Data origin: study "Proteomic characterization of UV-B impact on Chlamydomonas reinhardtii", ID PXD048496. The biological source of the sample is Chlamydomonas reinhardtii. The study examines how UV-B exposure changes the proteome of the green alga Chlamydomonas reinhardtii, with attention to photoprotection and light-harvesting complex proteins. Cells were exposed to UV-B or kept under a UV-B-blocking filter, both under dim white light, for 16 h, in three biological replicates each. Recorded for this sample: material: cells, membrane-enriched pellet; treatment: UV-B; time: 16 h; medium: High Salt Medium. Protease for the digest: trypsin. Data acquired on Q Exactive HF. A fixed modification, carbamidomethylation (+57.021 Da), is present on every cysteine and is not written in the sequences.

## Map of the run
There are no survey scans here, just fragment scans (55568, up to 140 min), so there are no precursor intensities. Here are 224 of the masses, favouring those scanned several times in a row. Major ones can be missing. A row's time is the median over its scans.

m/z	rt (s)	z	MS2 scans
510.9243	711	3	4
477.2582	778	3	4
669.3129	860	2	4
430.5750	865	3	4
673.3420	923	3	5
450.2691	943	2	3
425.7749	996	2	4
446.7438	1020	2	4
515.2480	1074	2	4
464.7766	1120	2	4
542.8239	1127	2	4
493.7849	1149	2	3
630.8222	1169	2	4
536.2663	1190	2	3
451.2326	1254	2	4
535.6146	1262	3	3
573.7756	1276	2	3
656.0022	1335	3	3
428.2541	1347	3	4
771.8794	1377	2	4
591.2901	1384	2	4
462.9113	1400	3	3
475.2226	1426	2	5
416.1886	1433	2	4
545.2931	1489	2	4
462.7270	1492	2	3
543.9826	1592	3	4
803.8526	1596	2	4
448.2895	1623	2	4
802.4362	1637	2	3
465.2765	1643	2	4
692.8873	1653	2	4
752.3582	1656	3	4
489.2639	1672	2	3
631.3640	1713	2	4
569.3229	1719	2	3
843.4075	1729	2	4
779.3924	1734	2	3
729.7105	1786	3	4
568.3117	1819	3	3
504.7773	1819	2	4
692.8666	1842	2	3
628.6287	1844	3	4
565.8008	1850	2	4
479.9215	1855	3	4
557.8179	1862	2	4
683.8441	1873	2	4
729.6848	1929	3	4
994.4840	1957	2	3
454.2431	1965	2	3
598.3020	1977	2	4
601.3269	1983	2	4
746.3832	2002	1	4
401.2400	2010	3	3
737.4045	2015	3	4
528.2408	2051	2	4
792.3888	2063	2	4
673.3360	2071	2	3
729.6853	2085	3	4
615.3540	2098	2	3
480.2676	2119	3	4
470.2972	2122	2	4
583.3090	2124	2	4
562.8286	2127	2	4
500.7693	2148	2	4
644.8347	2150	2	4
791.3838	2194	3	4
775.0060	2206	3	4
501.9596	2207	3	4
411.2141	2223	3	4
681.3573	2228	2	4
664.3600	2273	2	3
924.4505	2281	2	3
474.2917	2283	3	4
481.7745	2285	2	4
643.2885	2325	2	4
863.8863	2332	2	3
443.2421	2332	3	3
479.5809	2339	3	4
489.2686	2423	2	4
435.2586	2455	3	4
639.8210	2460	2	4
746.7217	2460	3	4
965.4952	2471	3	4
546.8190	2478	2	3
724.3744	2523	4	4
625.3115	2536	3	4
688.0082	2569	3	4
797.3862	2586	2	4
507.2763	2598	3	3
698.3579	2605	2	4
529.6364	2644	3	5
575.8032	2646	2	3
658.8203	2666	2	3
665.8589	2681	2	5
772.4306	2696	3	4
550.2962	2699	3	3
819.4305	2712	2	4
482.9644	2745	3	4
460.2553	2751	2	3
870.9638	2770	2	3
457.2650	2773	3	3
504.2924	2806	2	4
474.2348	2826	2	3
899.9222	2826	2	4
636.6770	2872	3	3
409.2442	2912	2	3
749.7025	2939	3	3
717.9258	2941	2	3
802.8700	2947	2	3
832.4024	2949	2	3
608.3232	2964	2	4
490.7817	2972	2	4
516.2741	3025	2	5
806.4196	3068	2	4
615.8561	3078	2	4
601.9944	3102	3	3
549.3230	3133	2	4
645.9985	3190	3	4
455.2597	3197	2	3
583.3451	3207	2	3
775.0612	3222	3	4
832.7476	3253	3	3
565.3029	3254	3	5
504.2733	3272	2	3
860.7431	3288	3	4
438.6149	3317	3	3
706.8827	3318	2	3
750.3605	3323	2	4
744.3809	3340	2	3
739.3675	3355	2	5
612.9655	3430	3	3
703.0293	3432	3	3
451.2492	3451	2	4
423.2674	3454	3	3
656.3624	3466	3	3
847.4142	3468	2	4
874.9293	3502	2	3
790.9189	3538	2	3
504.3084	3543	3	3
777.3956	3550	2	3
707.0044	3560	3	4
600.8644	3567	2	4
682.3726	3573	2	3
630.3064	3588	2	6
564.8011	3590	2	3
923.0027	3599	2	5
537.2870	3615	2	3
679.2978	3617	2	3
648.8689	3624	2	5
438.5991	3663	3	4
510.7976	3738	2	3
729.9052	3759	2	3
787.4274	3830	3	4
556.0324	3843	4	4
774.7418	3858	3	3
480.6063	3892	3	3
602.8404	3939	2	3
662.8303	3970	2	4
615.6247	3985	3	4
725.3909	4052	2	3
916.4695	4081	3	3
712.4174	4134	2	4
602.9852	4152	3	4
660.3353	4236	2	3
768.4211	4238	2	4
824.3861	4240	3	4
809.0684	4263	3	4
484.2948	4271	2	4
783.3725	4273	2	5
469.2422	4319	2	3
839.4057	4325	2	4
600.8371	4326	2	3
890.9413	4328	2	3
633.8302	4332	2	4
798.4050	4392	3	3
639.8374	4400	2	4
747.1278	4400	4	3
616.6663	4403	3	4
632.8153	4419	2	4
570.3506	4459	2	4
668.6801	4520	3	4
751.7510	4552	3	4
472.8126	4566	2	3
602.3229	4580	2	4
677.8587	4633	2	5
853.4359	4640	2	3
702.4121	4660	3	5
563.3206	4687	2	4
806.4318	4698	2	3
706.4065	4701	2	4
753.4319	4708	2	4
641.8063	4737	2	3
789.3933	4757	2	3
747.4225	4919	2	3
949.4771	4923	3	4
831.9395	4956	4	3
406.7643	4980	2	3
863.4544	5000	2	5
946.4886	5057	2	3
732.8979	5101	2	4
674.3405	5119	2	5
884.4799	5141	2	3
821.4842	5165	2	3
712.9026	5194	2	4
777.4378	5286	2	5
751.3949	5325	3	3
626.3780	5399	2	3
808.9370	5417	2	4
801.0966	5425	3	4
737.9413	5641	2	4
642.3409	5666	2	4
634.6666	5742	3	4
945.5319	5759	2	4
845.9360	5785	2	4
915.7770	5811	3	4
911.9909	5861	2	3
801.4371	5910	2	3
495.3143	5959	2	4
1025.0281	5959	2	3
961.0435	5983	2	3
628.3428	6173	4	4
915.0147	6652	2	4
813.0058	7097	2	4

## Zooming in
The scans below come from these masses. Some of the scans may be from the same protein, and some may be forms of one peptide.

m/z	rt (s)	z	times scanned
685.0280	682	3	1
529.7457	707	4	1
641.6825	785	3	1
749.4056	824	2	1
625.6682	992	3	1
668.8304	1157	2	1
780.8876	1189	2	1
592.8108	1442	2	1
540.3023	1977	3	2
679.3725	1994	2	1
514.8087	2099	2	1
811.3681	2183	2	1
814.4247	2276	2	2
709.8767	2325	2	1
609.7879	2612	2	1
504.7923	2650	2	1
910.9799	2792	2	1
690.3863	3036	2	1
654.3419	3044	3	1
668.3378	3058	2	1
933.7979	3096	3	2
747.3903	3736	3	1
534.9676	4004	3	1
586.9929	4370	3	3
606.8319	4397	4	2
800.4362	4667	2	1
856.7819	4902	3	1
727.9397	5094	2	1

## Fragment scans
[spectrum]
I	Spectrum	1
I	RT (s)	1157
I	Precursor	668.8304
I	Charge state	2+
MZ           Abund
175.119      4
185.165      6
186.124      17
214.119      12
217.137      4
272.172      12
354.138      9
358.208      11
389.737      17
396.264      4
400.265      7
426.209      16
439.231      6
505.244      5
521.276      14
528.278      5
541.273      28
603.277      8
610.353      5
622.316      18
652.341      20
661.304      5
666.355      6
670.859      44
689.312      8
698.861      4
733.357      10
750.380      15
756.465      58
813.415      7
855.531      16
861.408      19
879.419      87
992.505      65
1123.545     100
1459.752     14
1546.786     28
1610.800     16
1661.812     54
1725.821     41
ID: NVMIEQTYGGPK (prob. 99%)
Protein: Mitochondrial chaperonin 60 (cpn60C, I2FKQ9)
Peaks accounted for: a2 186.124 | b2 214.119 | y4 358.208 | y5 521.276 | y6 622.316 | y7-NH3 733.357 | y7 750.380 | y8-H2O 861.408 | y8 879.419 | y9 992.505 | y10 1123.545

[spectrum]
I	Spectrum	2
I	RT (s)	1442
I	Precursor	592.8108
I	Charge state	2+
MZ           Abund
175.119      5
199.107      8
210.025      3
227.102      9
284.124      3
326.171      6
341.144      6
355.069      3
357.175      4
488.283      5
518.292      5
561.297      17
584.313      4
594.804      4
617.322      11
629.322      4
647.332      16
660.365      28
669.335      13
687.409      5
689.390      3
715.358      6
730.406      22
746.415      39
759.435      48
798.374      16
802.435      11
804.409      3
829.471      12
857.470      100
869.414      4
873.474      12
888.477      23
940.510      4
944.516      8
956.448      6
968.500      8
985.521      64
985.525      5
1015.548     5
ID: TPEPIETLER (prob. 99%)
Protein: pyruvate, phosphate dikinase (CHLRE_17g734548v5, A0A2K3CR97)
Peaks accounted for: y1 175.119 | b2 199.107 | y4 518.292 | y5-H2O 629.322 | y5 647.332 | y7 857.470 | y8-H2O 968.500
Further peaks fit a co-eluting peptide: VVPEVVGVTER (2+), giving y5 561.297 | y6 660.365 | y7 759.435 | y8 888.477 | y9 985.525

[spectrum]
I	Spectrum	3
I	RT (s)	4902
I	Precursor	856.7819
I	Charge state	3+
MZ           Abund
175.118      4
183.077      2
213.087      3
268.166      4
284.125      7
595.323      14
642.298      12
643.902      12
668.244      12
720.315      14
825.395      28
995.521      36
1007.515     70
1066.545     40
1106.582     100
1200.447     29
ID: VALTDIHDAAVPDALAGLTEGTYVR (prob. 90%)
Protein: S1 motif domain-containing protein (CHLRE_10g428750v5, A0A2K3D9Q2)
Peaks accounted for: y1 175.118 | internal PD 213.087 | internal AVP 268.166 | internal PDA 284.125 | y5 595.323 | y7 825.395 | y9 995.521 | b10 1007.515 | y10 1066.545 | b11 1106.582

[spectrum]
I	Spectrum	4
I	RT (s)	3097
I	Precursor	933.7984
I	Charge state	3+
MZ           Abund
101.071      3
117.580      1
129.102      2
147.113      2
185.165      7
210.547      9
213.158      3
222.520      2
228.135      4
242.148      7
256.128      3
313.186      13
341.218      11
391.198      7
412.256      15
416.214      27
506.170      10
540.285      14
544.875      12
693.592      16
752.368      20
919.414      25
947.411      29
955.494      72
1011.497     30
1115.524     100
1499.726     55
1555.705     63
ID: VLQAIQYVQSNPDEVCPAGWKPGDK (prob. 90%)
Protein: Peroxiredoxin (thioredoxin peroxidase, Q9FE86)
Peaks accounted for: Imm-Q 101.071 | y1-H2O 129.102 | y1 147.113 | a2 185.165 | b2 213.158 | internal VQ 228.135 | internal LQ 242.148 | internal LQA 313.186 | b3 341.218 | internal QYV 391.198 | b4 412.256 | y4 416.214 | y9 955.494 | y10 1115.524 | y14 1555.705

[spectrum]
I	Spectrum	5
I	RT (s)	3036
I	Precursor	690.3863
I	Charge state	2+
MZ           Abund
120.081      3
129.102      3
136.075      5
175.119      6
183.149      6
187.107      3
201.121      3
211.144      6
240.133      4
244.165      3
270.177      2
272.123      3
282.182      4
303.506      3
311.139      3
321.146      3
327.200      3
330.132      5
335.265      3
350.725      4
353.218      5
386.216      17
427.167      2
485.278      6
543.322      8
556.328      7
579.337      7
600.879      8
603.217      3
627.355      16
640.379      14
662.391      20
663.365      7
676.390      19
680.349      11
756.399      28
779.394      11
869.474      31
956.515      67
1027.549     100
ID: AAPLASLEAAVPGGR (prob. 99%)
Protein: S1 motif domain-containing protein (CHLRE_10g428750v5, A0A2K3D9Q2)
Peaks accounted for: y1 175.119 | internal PL-CO 183.149 | internal SL 201.121 | internal PL 211.144 | b3 240.133 | internal EAA 272.123 | internal APL 282.182 | b4 353.218 | y4 386.216 | y5 485.278 | y6 556.328 | y7 627.355 | y8 756.399 | y9 869.474 | y10 956.515 | y11 1027.549

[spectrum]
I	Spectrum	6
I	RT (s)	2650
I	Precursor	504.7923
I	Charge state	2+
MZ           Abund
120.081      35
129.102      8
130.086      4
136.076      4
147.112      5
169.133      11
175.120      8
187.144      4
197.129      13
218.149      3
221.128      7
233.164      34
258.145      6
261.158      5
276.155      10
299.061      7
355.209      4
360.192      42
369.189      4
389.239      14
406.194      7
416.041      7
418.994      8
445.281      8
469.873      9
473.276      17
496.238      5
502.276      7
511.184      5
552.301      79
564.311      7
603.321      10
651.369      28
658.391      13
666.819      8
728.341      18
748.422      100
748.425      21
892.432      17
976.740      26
ID: FLPVYLEK (prob. 99%)
Protein: pyruvate, phosphate dikinase (CHLRE_17g734548v5, A0A2K3CR97)
Peaks accounted for: Imm-F 120.081 | y1-H2O 129.102 | y1-NH3 130.086 | Imm-Y 136.076 | y1 147.112 | a2 233.164 | y2-H2O 258.145 | b2 261.158 | y2 276.155 | internal PVY 360.192 | y3 389.239 | internal YLE 406.194 | internal LPVY 473.276 | y4 552.301 | y5 651.369 | y6 748.425

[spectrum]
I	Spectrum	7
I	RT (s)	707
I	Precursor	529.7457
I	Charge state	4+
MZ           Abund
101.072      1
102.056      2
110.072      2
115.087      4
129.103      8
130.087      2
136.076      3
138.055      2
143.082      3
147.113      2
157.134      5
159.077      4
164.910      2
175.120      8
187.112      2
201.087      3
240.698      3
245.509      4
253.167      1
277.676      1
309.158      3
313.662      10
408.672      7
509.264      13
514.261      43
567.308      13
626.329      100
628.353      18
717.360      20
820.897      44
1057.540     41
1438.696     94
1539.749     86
ID: AAM[+15.9949]DATTSDYDREKLQER (prob. 90%)
Protein: Mitochondrial chaperonin 60 (cpn60C, I2FKQ9)
Peaks accounted for: Imm-Q 101.072 | Imm-E 102.056 | a2 115.087 | Imm-Y 136.076 | b2 143.082 | y1 175.120 | y13++ 820.897 | y11 1438.696 | y12 1539.749

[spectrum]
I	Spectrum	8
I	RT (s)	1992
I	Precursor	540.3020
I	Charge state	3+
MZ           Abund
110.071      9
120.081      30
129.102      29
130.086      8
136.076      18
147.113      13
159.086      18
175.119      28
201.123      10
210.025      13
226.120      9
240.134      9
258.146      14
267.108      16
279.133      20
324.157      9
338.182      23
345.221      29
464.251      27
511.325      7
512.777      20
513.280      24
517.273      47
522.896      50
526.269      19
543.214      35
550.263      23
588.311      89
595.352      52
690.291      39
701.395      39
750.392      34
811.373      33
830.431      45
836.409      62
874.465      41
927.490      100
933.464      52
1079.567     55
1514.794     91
ID: GKQPLAPPELAGDLGR (prob. 99%)
Protein: pyruvate, phosphate dikinase (CHLRE_17g734548v5, A0A2K3CR97)
Peaks accounted for: y1 175.119 | internal PPE 324.157 | y3 345.221 | y9++ 464.251 | y10++ 512.777 | y10++ isotope 513.280 | y5 517.273 | y6 588.311 | b6 595.352 | y7 701.395 | y8 830.431 | y9 927.490

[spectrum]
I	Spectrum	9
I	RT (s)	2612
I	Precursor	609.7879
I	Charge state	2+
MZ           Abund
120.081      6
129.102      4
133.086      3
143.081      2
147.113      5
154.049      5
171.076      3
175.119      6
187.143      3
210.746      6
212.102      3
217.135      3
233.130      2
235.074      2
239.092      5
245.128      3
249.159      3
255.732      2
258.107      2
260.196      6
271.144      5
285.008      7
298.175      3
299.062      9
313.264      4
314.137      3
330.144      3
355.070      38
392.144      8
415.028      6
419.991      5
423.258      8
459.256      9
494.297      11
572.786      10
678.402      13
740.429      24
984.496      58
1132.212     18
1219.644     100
ID: SM[+15.9949]DEFVAYLK (prob. 99%)
Protein: Uncharacterized protein (CHLRE_01g010400v5, A8HP72)
Peaks accounted for: Imm-F 120.081 | y1-H2O 129.102 | y1 147.113 | b2-CH4SO 171.076 | b2 235.074 | y2 260.196 | internal DEF 392.144 | y3 423.258 | y4 494.297 | y6 740.429 | y8 984.496

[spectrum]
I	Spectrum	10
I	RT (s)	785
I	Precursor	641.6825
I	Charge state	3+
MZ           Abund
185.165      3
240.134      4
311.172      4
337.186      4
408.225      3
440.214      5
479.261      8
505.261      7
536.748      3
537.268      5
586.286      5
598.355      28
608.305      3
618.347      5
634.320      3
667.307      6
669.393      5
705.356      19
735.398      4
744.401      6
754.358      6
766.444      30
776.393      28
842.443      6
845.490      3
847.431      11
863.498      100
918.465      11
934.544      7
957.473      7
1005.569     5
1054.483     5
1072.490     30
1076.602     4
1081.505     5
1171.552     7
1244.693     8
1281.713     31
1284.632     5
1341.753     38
ID: AAPAAAEPPAAAAPPAPPKEK (prob. 99%)
Protein: Uncharacterized protein (CHLRE_11g467400v5, A0A2K3D818)
Peaks accounted for: b3 240.134 | b4 311.172 | internal PPAA 337.186 | internal PPAAA 408.225 | internal PAAAE 440.214 | internal PPAAAA 479.261 | internal PAAAEP 537.268 | y5 598.355 | y6 669.393 | y7 766.444 | b9 776.393 | y8-H2O 845.490 | b10 847.431 | y8 863.498 | b11 918.465 | y9 934.544 | y10 1005.569 | y11 1076.602 | y13 1244.693 | y14 1341.753

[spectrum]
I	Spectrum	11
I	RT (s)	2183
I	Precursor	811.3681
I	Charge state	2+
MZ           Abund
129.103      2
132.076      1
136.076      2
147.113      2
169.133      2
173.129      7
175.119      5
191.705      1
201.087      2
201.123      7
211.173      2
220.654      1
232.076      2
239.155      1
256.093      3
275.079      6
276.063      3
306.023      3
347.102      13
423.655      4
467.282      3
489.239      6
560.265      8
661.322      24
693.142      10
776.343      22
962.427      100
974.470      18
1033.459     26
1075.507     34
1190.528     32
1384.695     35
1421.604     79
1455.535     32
ID: TVACDIWDTAGQER (prob. 99%)
Protein: Uncharacterized protein (CHLRE_17g722350v5, A8J6H1)
Peaks accounted for: a2 173.129 | y1 175.119 | b2 201.123 | internal AC 232.076 | internal CD 276.063 | internal ACD 347.102 | y4 489.239 | y5 560.265 | y6 661.322 | y7 776.343 | y8 962.427 | y9 1075.507 | b11 1190.528 | y12 1421.604

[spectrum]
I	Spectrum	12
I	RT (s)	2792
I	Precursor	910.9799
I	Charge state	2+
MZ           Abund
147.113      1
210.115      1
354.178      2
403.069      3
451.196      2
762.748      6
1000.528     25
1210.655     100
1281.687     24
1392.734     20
ID: GPGAGAQAPLPAEGALVMGR selected as M+1 (prob. 60%)
Protein: S1 motif domain-containing protein (CHLRE_10g428750v5, A0A2K3D9Q2), if the peptide is right
Peaks accounted for: internal PGAGA 354.178 | y10 1000.528 | y12 1210.655 | y13 1281.687 | y14-NH3 1392.734

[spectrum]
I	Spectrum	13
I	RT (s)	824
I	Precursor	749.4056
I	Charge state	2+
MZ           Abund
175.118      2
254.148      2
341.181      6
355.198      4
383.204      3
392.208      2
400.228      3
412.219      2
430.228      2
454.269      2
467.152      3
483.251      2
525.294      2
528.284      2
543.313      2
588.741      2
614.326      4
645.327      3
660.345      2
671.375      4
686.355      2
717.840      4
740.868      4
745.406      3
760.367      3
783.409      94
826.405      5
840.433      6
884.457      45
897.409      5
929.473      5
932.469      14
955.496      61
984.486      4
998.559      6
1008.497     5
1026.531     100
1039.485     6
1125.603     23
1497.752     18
ID: ISATVAATPASGAPAGR (prob. 99%)
Protein: S1 motif domain-containing protein (CHLRE_10g428750v5, A0A2K3D9Q2)
Peaks accounted for: y1 175.118 | b3-H2O 254.148 | internal AATP 341.181 | b4-H2O 355.198 | y4-NH3 383.204 | y9++ 392.208 | y4 400.228 | b5-H2O 454.269 | y6 528.284 | b6 543.313 | y8 686.355 | y9 783.409 | y10 884.457 | y11 955.496 | y12 1026.531 | y13 1125.603

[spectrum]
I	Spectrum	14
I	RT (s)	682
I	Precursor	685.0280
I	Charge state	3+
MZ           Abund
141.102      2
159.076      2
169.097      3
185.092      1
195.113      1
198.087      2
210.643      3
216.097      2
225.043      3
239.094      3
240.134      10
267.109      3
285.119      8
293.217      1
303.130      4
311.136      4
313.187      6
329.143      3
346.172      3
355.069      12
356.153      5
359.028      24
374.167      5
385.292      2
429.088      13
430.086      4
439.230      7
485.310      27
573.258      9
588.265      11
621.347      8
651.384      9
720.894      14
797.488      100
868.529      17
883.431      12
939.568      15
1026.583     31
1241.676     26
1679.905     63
ID: ASGSAPAAAGASGASAAPSKPAAVK (prob. 90%)
Protein: Uncharacterized protein (CHLRE_11g467400v5, A0A2K3D818)
Peaks accounted for: internal AP-CO 141.102 | b2 159.076 | internal AP 169.097 | internal PS 185.092 | b3-H2O 198.087 | b3 216.097 | internal APA 240.134 | b4-H2O 285.119 | b4 303.130 | internal PSK 313.187 | a5 346.172 | b5-H2O 356.153 | b5 374.167 | internal PAAAGA 439.230 | y5 485.310 | y14++ 621.347 | y17++ 720.894 | y8 797.488 | y9 868.529 | y10 939.568 | y14 1241.676 | y20 1679.905

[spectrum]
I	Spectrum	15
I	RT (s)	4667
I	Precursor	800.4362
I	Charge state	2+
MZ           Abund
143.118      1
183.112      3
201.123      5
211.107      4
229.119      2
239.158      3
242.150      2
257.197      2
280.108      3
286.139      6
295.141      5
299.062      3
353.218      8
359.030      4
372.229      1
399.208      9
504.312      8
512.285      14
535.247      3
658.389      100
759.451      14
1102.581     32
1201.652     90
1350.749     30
ID: EVGLVDDLTPGPFLK (prob. 99%)
Protein: ATP-dependent Clp protease proteolytic subunit (CHLRE_06g299650v5, A8INX1)
Peaks accounted for: a2 201.123 | b2-H2O 211.107 | b2 229.119 | b3 286.139 | y4 504.312 | internal PGPFL 512.285 | y6 658.389 | y7 759.451 | y10 1102.581 | y11 1201.652

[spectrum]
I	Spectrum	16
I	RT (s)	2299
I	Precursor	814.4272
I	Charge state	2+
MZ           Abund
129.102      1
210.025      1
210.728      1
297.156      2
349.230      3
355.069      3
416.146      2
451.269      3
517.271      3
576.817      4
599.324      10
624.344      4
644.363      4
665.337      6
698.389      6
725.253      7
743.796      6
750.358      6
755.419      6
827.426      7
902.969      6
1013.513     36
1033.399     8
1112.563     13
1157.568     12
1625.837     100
ID: ITETAVWEVPQAQR (prob. 90%)
Protein: U3 small nucleolar RNA-associated protein 22 (CHLRE_07g332800v5, A0A2K3DK03)
Peaks accounted for: internal PQA 297.156 | y5 599.324 | y6 698.389 | y7 827.426 | y8 1013.513 | y9 1112.563

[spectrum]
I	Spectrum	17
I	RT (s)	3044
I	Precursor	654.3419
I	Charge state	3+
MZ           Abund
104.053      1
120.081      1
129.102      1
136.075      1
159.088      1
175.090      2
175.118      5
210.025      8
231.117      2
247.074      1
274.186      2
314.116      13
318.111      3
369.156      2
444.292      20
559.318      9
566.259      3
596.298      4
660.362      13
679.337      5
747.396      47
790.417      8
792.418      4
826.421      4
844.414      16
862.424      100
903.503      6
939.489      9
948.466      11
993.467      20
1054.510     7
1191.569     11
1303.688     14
ID: LTELANKHDFLIFEDR (prob. 90%)
Protein: Uridine 5'-monophosphate synthase (CHLRE_01g048950v5, A0A2K3E7W9)
Peaks accounted for: Imm-F 120.081 | y1 175.118 | y4 566.259 | y9++ 596.298 | y5 679.337 | y6 792.418 | y7 939.489 | y8 1054.510 | y9 1191.569

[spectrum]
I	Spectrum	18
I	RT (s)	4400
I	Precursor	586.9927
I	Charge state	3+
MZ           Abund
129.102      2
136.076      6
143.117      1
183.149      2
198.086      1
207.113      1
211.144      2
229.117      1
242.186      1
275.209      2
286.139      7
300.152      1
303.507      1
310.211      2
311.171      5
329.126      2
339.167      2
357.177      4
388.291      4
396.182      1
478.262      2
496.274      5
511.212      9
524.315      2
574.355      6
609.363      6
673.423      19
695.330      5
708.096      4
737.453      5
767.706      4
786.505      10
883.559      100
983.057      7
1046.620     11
ID: EGGLGDLAYPLVADLKK (prob. 99%)
Protein: Peroxiredoxin (thioredoxin peroxidase, Q9FE86)
Peaks accounted for: y1-H2O 129.102 | Imm-Y 136.076 | internal PL-CO 183.149 | internal PL 211.144 | internal DL 229.117 | internal LK 242.186 | y2 275.209 | internal LGD 286.139 | internal PLV 310.211 | b4-H2O 339.167 | b4 357.177 | y3 388.291 | internal PLVAD 496.274 | b6-H2O 511.212 | y5 574.355 | internal PLVADL 609.363 | y6 673.423 | b8-H2O 695.330 | y7 786.505 | y8 883.559 | y9 1046.620

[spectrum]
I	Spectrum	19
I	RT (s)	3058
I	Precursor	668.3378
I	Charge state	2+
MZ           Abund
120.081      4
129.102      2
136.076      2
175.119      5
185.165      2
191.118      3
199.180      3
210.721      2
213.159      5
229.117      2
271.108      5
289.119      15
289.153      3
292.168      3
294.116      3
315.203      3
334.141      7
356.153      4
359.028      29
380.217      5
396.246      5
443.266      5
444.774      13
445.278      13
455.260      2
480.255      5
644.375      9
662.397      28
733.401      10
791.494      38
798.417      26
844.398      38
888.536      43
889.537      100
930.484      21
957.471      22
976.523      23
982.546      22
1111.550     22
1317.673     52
ID: no confident match

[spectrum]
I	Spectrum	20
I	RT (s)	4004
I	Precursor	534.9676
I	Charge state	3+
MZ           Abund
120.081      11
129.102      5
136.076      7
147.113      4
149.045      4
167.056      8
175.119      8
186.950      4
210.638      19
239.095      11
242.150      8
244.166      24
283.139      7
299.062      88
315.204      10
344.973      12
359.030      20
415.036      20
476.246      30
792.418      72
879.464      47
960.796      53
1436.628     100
ID: AGLQGLALSAAATYAPK (prob. 90%)
Protein: Ketoreductase domain-containing protein (CHLRE_01g028600v5, A8HQC2)
Peaks accounted for: y1-H2O 129.102 | Imm-Y 136.076 | y1 147.113 | b3 242.150 | y2 244.166 | y3 315.204 | y8 792.418 | y9 879.464

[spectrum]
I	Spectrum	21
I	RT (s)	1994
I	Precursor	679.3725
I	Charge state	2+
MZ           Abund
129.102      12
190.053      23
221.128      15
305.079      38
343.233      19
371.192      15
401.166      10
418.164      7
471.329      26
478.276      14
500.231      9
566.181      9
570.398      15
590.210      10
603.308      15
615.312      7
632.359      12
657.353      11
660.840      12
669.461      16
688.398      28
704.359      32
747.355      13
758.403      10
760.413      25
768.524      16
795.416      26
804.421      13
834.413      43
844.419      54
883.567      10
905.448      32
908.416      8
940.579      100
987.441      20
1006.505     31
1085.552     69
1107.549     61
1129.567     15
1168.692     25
ID: [+42.0106]-M[+15.9949]DLGDVVVKPVK (prob. 99%)
Protein: Uncharacterized protein EZY23 (EZY23, A2PZD3)
Peaks accounted for: y1-H2O 129.102 | b1 190.053 | b2 305.079 | y3 343.233 | internal GDVV 371.192 | internal DLGD 401.166 | b3 418.164 | y4 471.329 | y5 570.398 | b5 590.210 | y6 669.461 | y7 768.524 | y8 883.567 | y9 940.579 | y11 1168.692

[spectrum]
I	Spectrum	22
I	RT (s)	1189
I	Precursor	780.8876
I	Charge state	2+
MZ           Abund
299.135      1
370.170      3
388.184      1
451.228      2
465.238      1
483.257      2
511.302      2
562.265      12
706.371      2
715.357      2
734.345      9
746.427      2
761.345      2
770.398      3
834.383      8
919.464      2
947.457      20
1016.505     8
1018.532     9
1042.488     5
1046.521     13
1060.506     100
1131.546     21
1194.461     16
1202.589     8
ID: LSGTAAPQTPADFER (prob. 90%)
Protein: S1 motif domain-containing protein (CHLRE_10g428750v5, A0A2K3D9Q2)
Peaks accounted for: y3 451.228 | b6-H2O 483.257 | y6 734.345 | y9-H2O 1042.488 | y9 1060.506 | y10 1131.546 | y11 1202.589

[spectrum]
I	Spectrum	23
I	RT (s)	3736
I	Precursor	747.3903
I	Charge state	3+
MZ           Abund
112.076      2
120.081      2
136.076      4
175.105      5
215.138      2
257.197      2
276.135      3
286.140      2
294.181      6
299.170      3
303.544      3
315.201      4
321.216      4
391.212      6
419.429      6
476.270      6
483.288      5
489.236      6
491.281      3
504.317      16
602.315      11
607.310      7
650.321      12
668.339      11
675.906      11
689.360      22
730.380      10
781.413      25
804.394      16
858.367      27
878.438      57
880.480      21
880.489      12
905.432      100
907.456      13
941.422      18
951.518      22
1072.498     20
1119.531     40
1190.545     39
ID: LPGGGANTLVAVADVTDSAQVER (prob. 90%)
Protein: Ketoreductase domain-containing protein (CHLRE_01g028600v5, A8HQC2)
Peaks accounted for: internal TL 215.138 | internal VAD 286.140 | internal AQV 299.170 | y5 602.315 | b8-H2O 650.321 | b8 668.339 | y6 689.360 | y14++ 730.380 | b9 781.413 | y7 804.394 | b10 880.489 | y8 905.432 | b11 951.518 | y10 1119.531 | y11 1190.545

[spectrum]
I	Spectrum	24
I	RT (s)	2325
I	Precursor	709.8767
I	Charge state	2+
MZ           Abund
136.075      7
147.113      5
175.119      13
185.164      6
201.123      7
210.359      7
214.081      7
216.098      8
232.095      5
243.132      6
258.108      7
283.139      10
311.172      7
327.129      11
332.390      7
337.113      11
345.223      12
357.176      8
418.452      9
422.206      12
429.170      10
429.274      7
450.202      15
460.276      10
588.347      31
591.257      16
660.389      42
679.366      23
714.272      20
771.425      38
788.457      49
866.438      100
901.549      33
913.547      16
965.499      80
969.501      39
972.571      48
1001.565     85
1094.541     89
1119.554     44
ID: SGSSGAAIQSLAELK (prob. 99%)
Protein: S1 motif domain-containing protein (CHLRE_10g428750v5, A0A2K3D9Q2)
Peaks accounted for: y1 147.113 | b3-H2O 214.081 | internal SGA 216.098 | b3 232.095 | b6-H2O 429.170 | y4 460.276 | y6 660.389 | y7-NH3 771.425 | y7 788.457 | y8 901.549 | y9 972.571

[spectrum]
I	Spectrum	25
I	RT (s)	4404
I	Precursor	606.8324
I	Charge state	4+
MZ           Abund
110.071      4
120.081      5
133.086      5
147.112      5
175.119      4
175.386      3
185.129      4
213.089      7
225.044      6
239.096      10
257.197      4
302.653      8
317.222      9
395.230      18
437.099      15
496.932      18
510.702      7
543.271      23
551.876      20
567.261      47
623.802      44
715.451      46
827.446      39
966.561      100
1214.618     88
ID: IADWSHITNAHLVPGPGIIDGLK (prob. 60%)
Protein: Uridine 5'-monophosphate synthase (CHLRE_01g048950v5, A0A2K3E7W9), if the peptide is right
Peaks accounted for: Imm-H 110.071 | y1 147.112 | b2 185.129 | y3 317.222 | b11++ 623.802 | y10 966.561

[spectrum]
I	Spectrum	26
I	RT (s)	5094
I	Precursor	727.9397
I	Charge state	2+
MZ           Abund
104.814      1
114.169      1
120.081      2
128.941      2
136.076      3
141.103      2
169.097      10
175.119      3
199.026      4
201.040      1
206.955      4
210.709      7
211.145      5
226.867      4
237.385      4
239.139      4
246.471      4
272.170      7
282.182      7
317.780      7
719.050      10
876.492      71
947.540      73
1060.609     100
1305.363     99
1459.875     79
ID: LLPALAATTFALPR (prob. 90%)
Protein: U3 small nucleolar RNA-associated protein 22 (CHLRE_07g332800v5, A0A2K3DK03)
Peaks accounted for: Imm-F 120.081 | internal PA-CO 141.103 | internal PA 169.097 | y1 175.119 | internal LP 211.145 | y2 272.170 | internal LPA 282.182 | y8 876.492 | y9 947.540 | y10 1060.609

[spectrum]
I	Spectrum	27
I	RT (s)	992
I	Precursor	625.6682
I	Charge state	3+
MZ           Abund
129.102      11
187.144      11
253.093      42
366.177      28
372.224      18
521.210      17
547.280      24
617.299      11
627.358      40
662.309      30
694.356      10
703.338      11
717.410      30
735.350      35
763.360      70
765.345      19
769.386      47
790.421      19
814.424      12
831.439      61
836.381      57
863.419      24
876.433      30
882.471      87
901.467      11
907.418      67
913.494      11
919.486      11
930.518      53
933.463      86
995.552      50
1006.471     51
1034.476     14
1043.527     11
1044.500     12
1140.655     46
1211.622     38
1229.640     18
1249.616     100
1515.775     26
ID: TLPGHDNPIVNPYKGPR (prob. 90%)
Protein: Uncharacterized protein (CHLRE_12g527550v5, A8J5D4)
Peaks accounted for: a2 187.144 | y6 717.410 | b7 735.350 | y7-NH3 814.424 | y7 831.439 | y8-NH3 913.494 | y8 930.518 | y10 1140.655

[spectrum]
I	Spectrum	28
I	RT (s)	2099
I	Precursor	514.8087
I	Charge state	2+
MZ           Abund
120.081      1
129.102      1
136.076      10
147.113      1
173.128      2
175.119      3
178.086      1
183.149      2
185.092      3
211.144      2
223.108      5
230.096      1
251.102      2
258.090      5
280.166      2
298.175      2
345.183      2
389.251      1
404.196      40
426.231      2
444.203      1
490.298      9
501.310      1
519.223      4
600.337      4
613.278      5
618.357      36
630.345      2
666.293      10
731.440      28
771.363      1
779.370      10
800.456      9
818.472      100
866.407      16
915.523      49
ID: LPSIQTLTR (prob. 99%)
Protein: Mitochondrial ubiquinol-cytochrome c oxidoreductase subunit 10 (CHLRE_09g409150v5, A8J4K5)
Peaks accounted for: y1 175.119 | a2 183.149 | internal PS 185.092 | b2 211.144 | b3-H2O 280.166 | b3 298.175 | y3 389.251 | internal PSIQ 426.231 | y4 490.298 | y5 618.357 | y6 731.440 | y7-H2O 800.456 | y7 818.472 | y8 915.523
Further peaks fit a co-eluting peptide: YSLFDPCK (2+), giving y1 147.113 | b2 251.102 | y3 404.196 | y4 519.223 | y5 666.293 | y6 779.370 | y7 866.407

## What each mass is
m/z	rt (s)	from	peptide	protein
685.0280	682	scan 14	ASGSAPAAAGASGASAAPSKPAAVK	Uncharacterized protein (A0A2K3D818)
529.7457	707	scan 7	AAM[+15.9949]DATTSDYDREKLQER	cpn60C
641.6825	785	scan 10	AAPAAAEPPAAAAPPAPPKEK	Uncharacterized protein (A0A2K3D818)
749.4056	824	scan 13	ISATVAATPASGAPAGR	S1 motif domain-containing protein (A0A2K3D9Q2)
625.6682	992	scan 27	TLPGHDNPIVNPYKGPR	Uncharacterized protein (A8J5D4)
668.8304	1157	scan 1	NVMIEQTYGGPK	cpn60C
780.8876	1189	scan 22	LSGTAAPQTPADFER	S1 motif domain-containing protein (A0A2K3D9Q2)
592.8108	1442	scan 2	TPEPIETLER	pyruvate, phosphate dikinase (A0A2K3CR97)
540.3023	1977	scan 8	GKQPLAPPELAGDLGR	pyruvate, phosphate dikinase (A0A2K3CR97)
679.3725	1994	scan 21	[+42.0106]-M[+15.9949]DLGDVVVKPVK	EZY23
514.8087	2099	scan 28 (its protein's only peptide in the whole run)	LPSIQTLTR	Mitochondrial ubiquinol-cytochrome c oxidoreductase subunit 10 (A8J4K5) (rests on one peptide)
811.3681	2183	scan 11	TVACDIWDTAGQER	Uncharacterized protein (A8J6H1)
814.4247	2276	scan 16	ITETAVWEVPQAQR	U3 small nucleolar RNA-associated protein 22 (A0A2K3DK03)
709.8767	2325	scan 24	SGSSGAAIQSLAELK	S1 motif domain-containing protein (A0A2K3D9Q2)
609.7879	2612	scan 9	SM[+15.9949]DEFVAYLK	Uncharacterized protein (A8HP72)
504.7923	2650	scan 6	FLPVYLEK	pyruvate, phosphate dikinase (A0A2K3CR97)
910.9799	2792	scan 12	GPGAGAQAPLPAEGALVMGR selected as M+1 (uncertain)	S1 motif domain-containing protein (A0A2K3D9Q2), if the peptide is right
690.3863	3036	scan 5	AAPLASLEAAVPGGR	S1 motif domain-containing protein (A0A2K3D9Q2)
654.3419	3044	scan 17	LTELANKHDFLIFEDR	Uridine 5'-monophosphate synthase (A0A2K3E7W9)
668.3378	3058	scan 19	no label	-
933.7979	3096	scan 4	VLQAIQYVQSNPDEVCPAGWKPGDK	thioredoxin peroxidase
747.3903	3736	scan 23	LPGGGANTLVAVADVTDSAQVER	Ketoreductase domain-containing protein (A8HQC2)
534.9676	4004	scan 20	AGLQGLALSAAATYAPK	Ketoreductase domain-containing protein (A8HQC2)
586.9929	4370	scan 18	EGGLGDLAYPLVADLKK	thioredoxin peroxidase
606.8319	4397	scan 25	IADWSHITNAHLVPGPGIIDGLK (uncertain)	Uridine 5'-monophosphate synthase (A0A2K3E7W9), if the peptide is right
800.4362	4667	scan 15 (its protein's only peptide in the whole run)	EVGLVDDLTPGPFLK	ATP-dependent Clp protease proteolytic subunit (A8INX1) (rests on one peptide)
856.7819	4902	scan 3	VALTDIHDAAVPDALAGLTEGTYVR	S1 motif domain-containing protein (A0A2K3D9Q2)
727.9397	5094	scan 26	LLPALAATTFALPR	U3 small nucleolar RNA-associated protein 22 (A0A2K3DK03)

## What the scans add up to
- Scans 1 and 7: 2 peptides of Mitochondrial chaperonin 60 (cpn60C, I2FKQ9). These scans cover residues 64-75 and 378-395 of its 571 residues.
- Scans 2, 6 and 8: 3 peptides of pyruvate, phosphate dikinase (CHLRE_17g734548v5, A0A2K3CR97). These scans cover residues 369-378, 590-605 and 870-877 of its 967 residues.
- Scans 3, 5, 13, 22 and 24: 5 peptides of S1 motif domain-containing protein (CHLRE_10g428750v5, A0A2K3D9Q2). These scans cover residues 621-635, 1113-1129, 1447-1471, 1613-1627 and 1907-1921 of its 2183 residues. Scan 12 may belong here too.
- Scans 4 and 18: 2 peptides of Peroxiredoxin (thioredoxin peroxidase, Q9FE86). These scans cover residues 131-147 and 195-219 of its 235 residues.
- Scans 10 and 14: 2 peptides of Uncharacterized protein (CHLRE_11g467400v5, A0A2K3D818). These scans cover residues 166-186 and 502-526 of its 602 residues.
- Scans 16 and 26: 2 peptides of U3 small nucleolar RNA-associated protein 22 (CHLRE_07g332800v5, A0A2K3DK03). These scans cover residues 288-301 and 744-757 of its 1463 residues.
- Scans 20 and 23: 2 peptides of Ketoreductase domain-containing protein (CHLRE_01g028600v5, A8HQC2). These scans cover residues 61-83 and 171-187 of its 264 residues.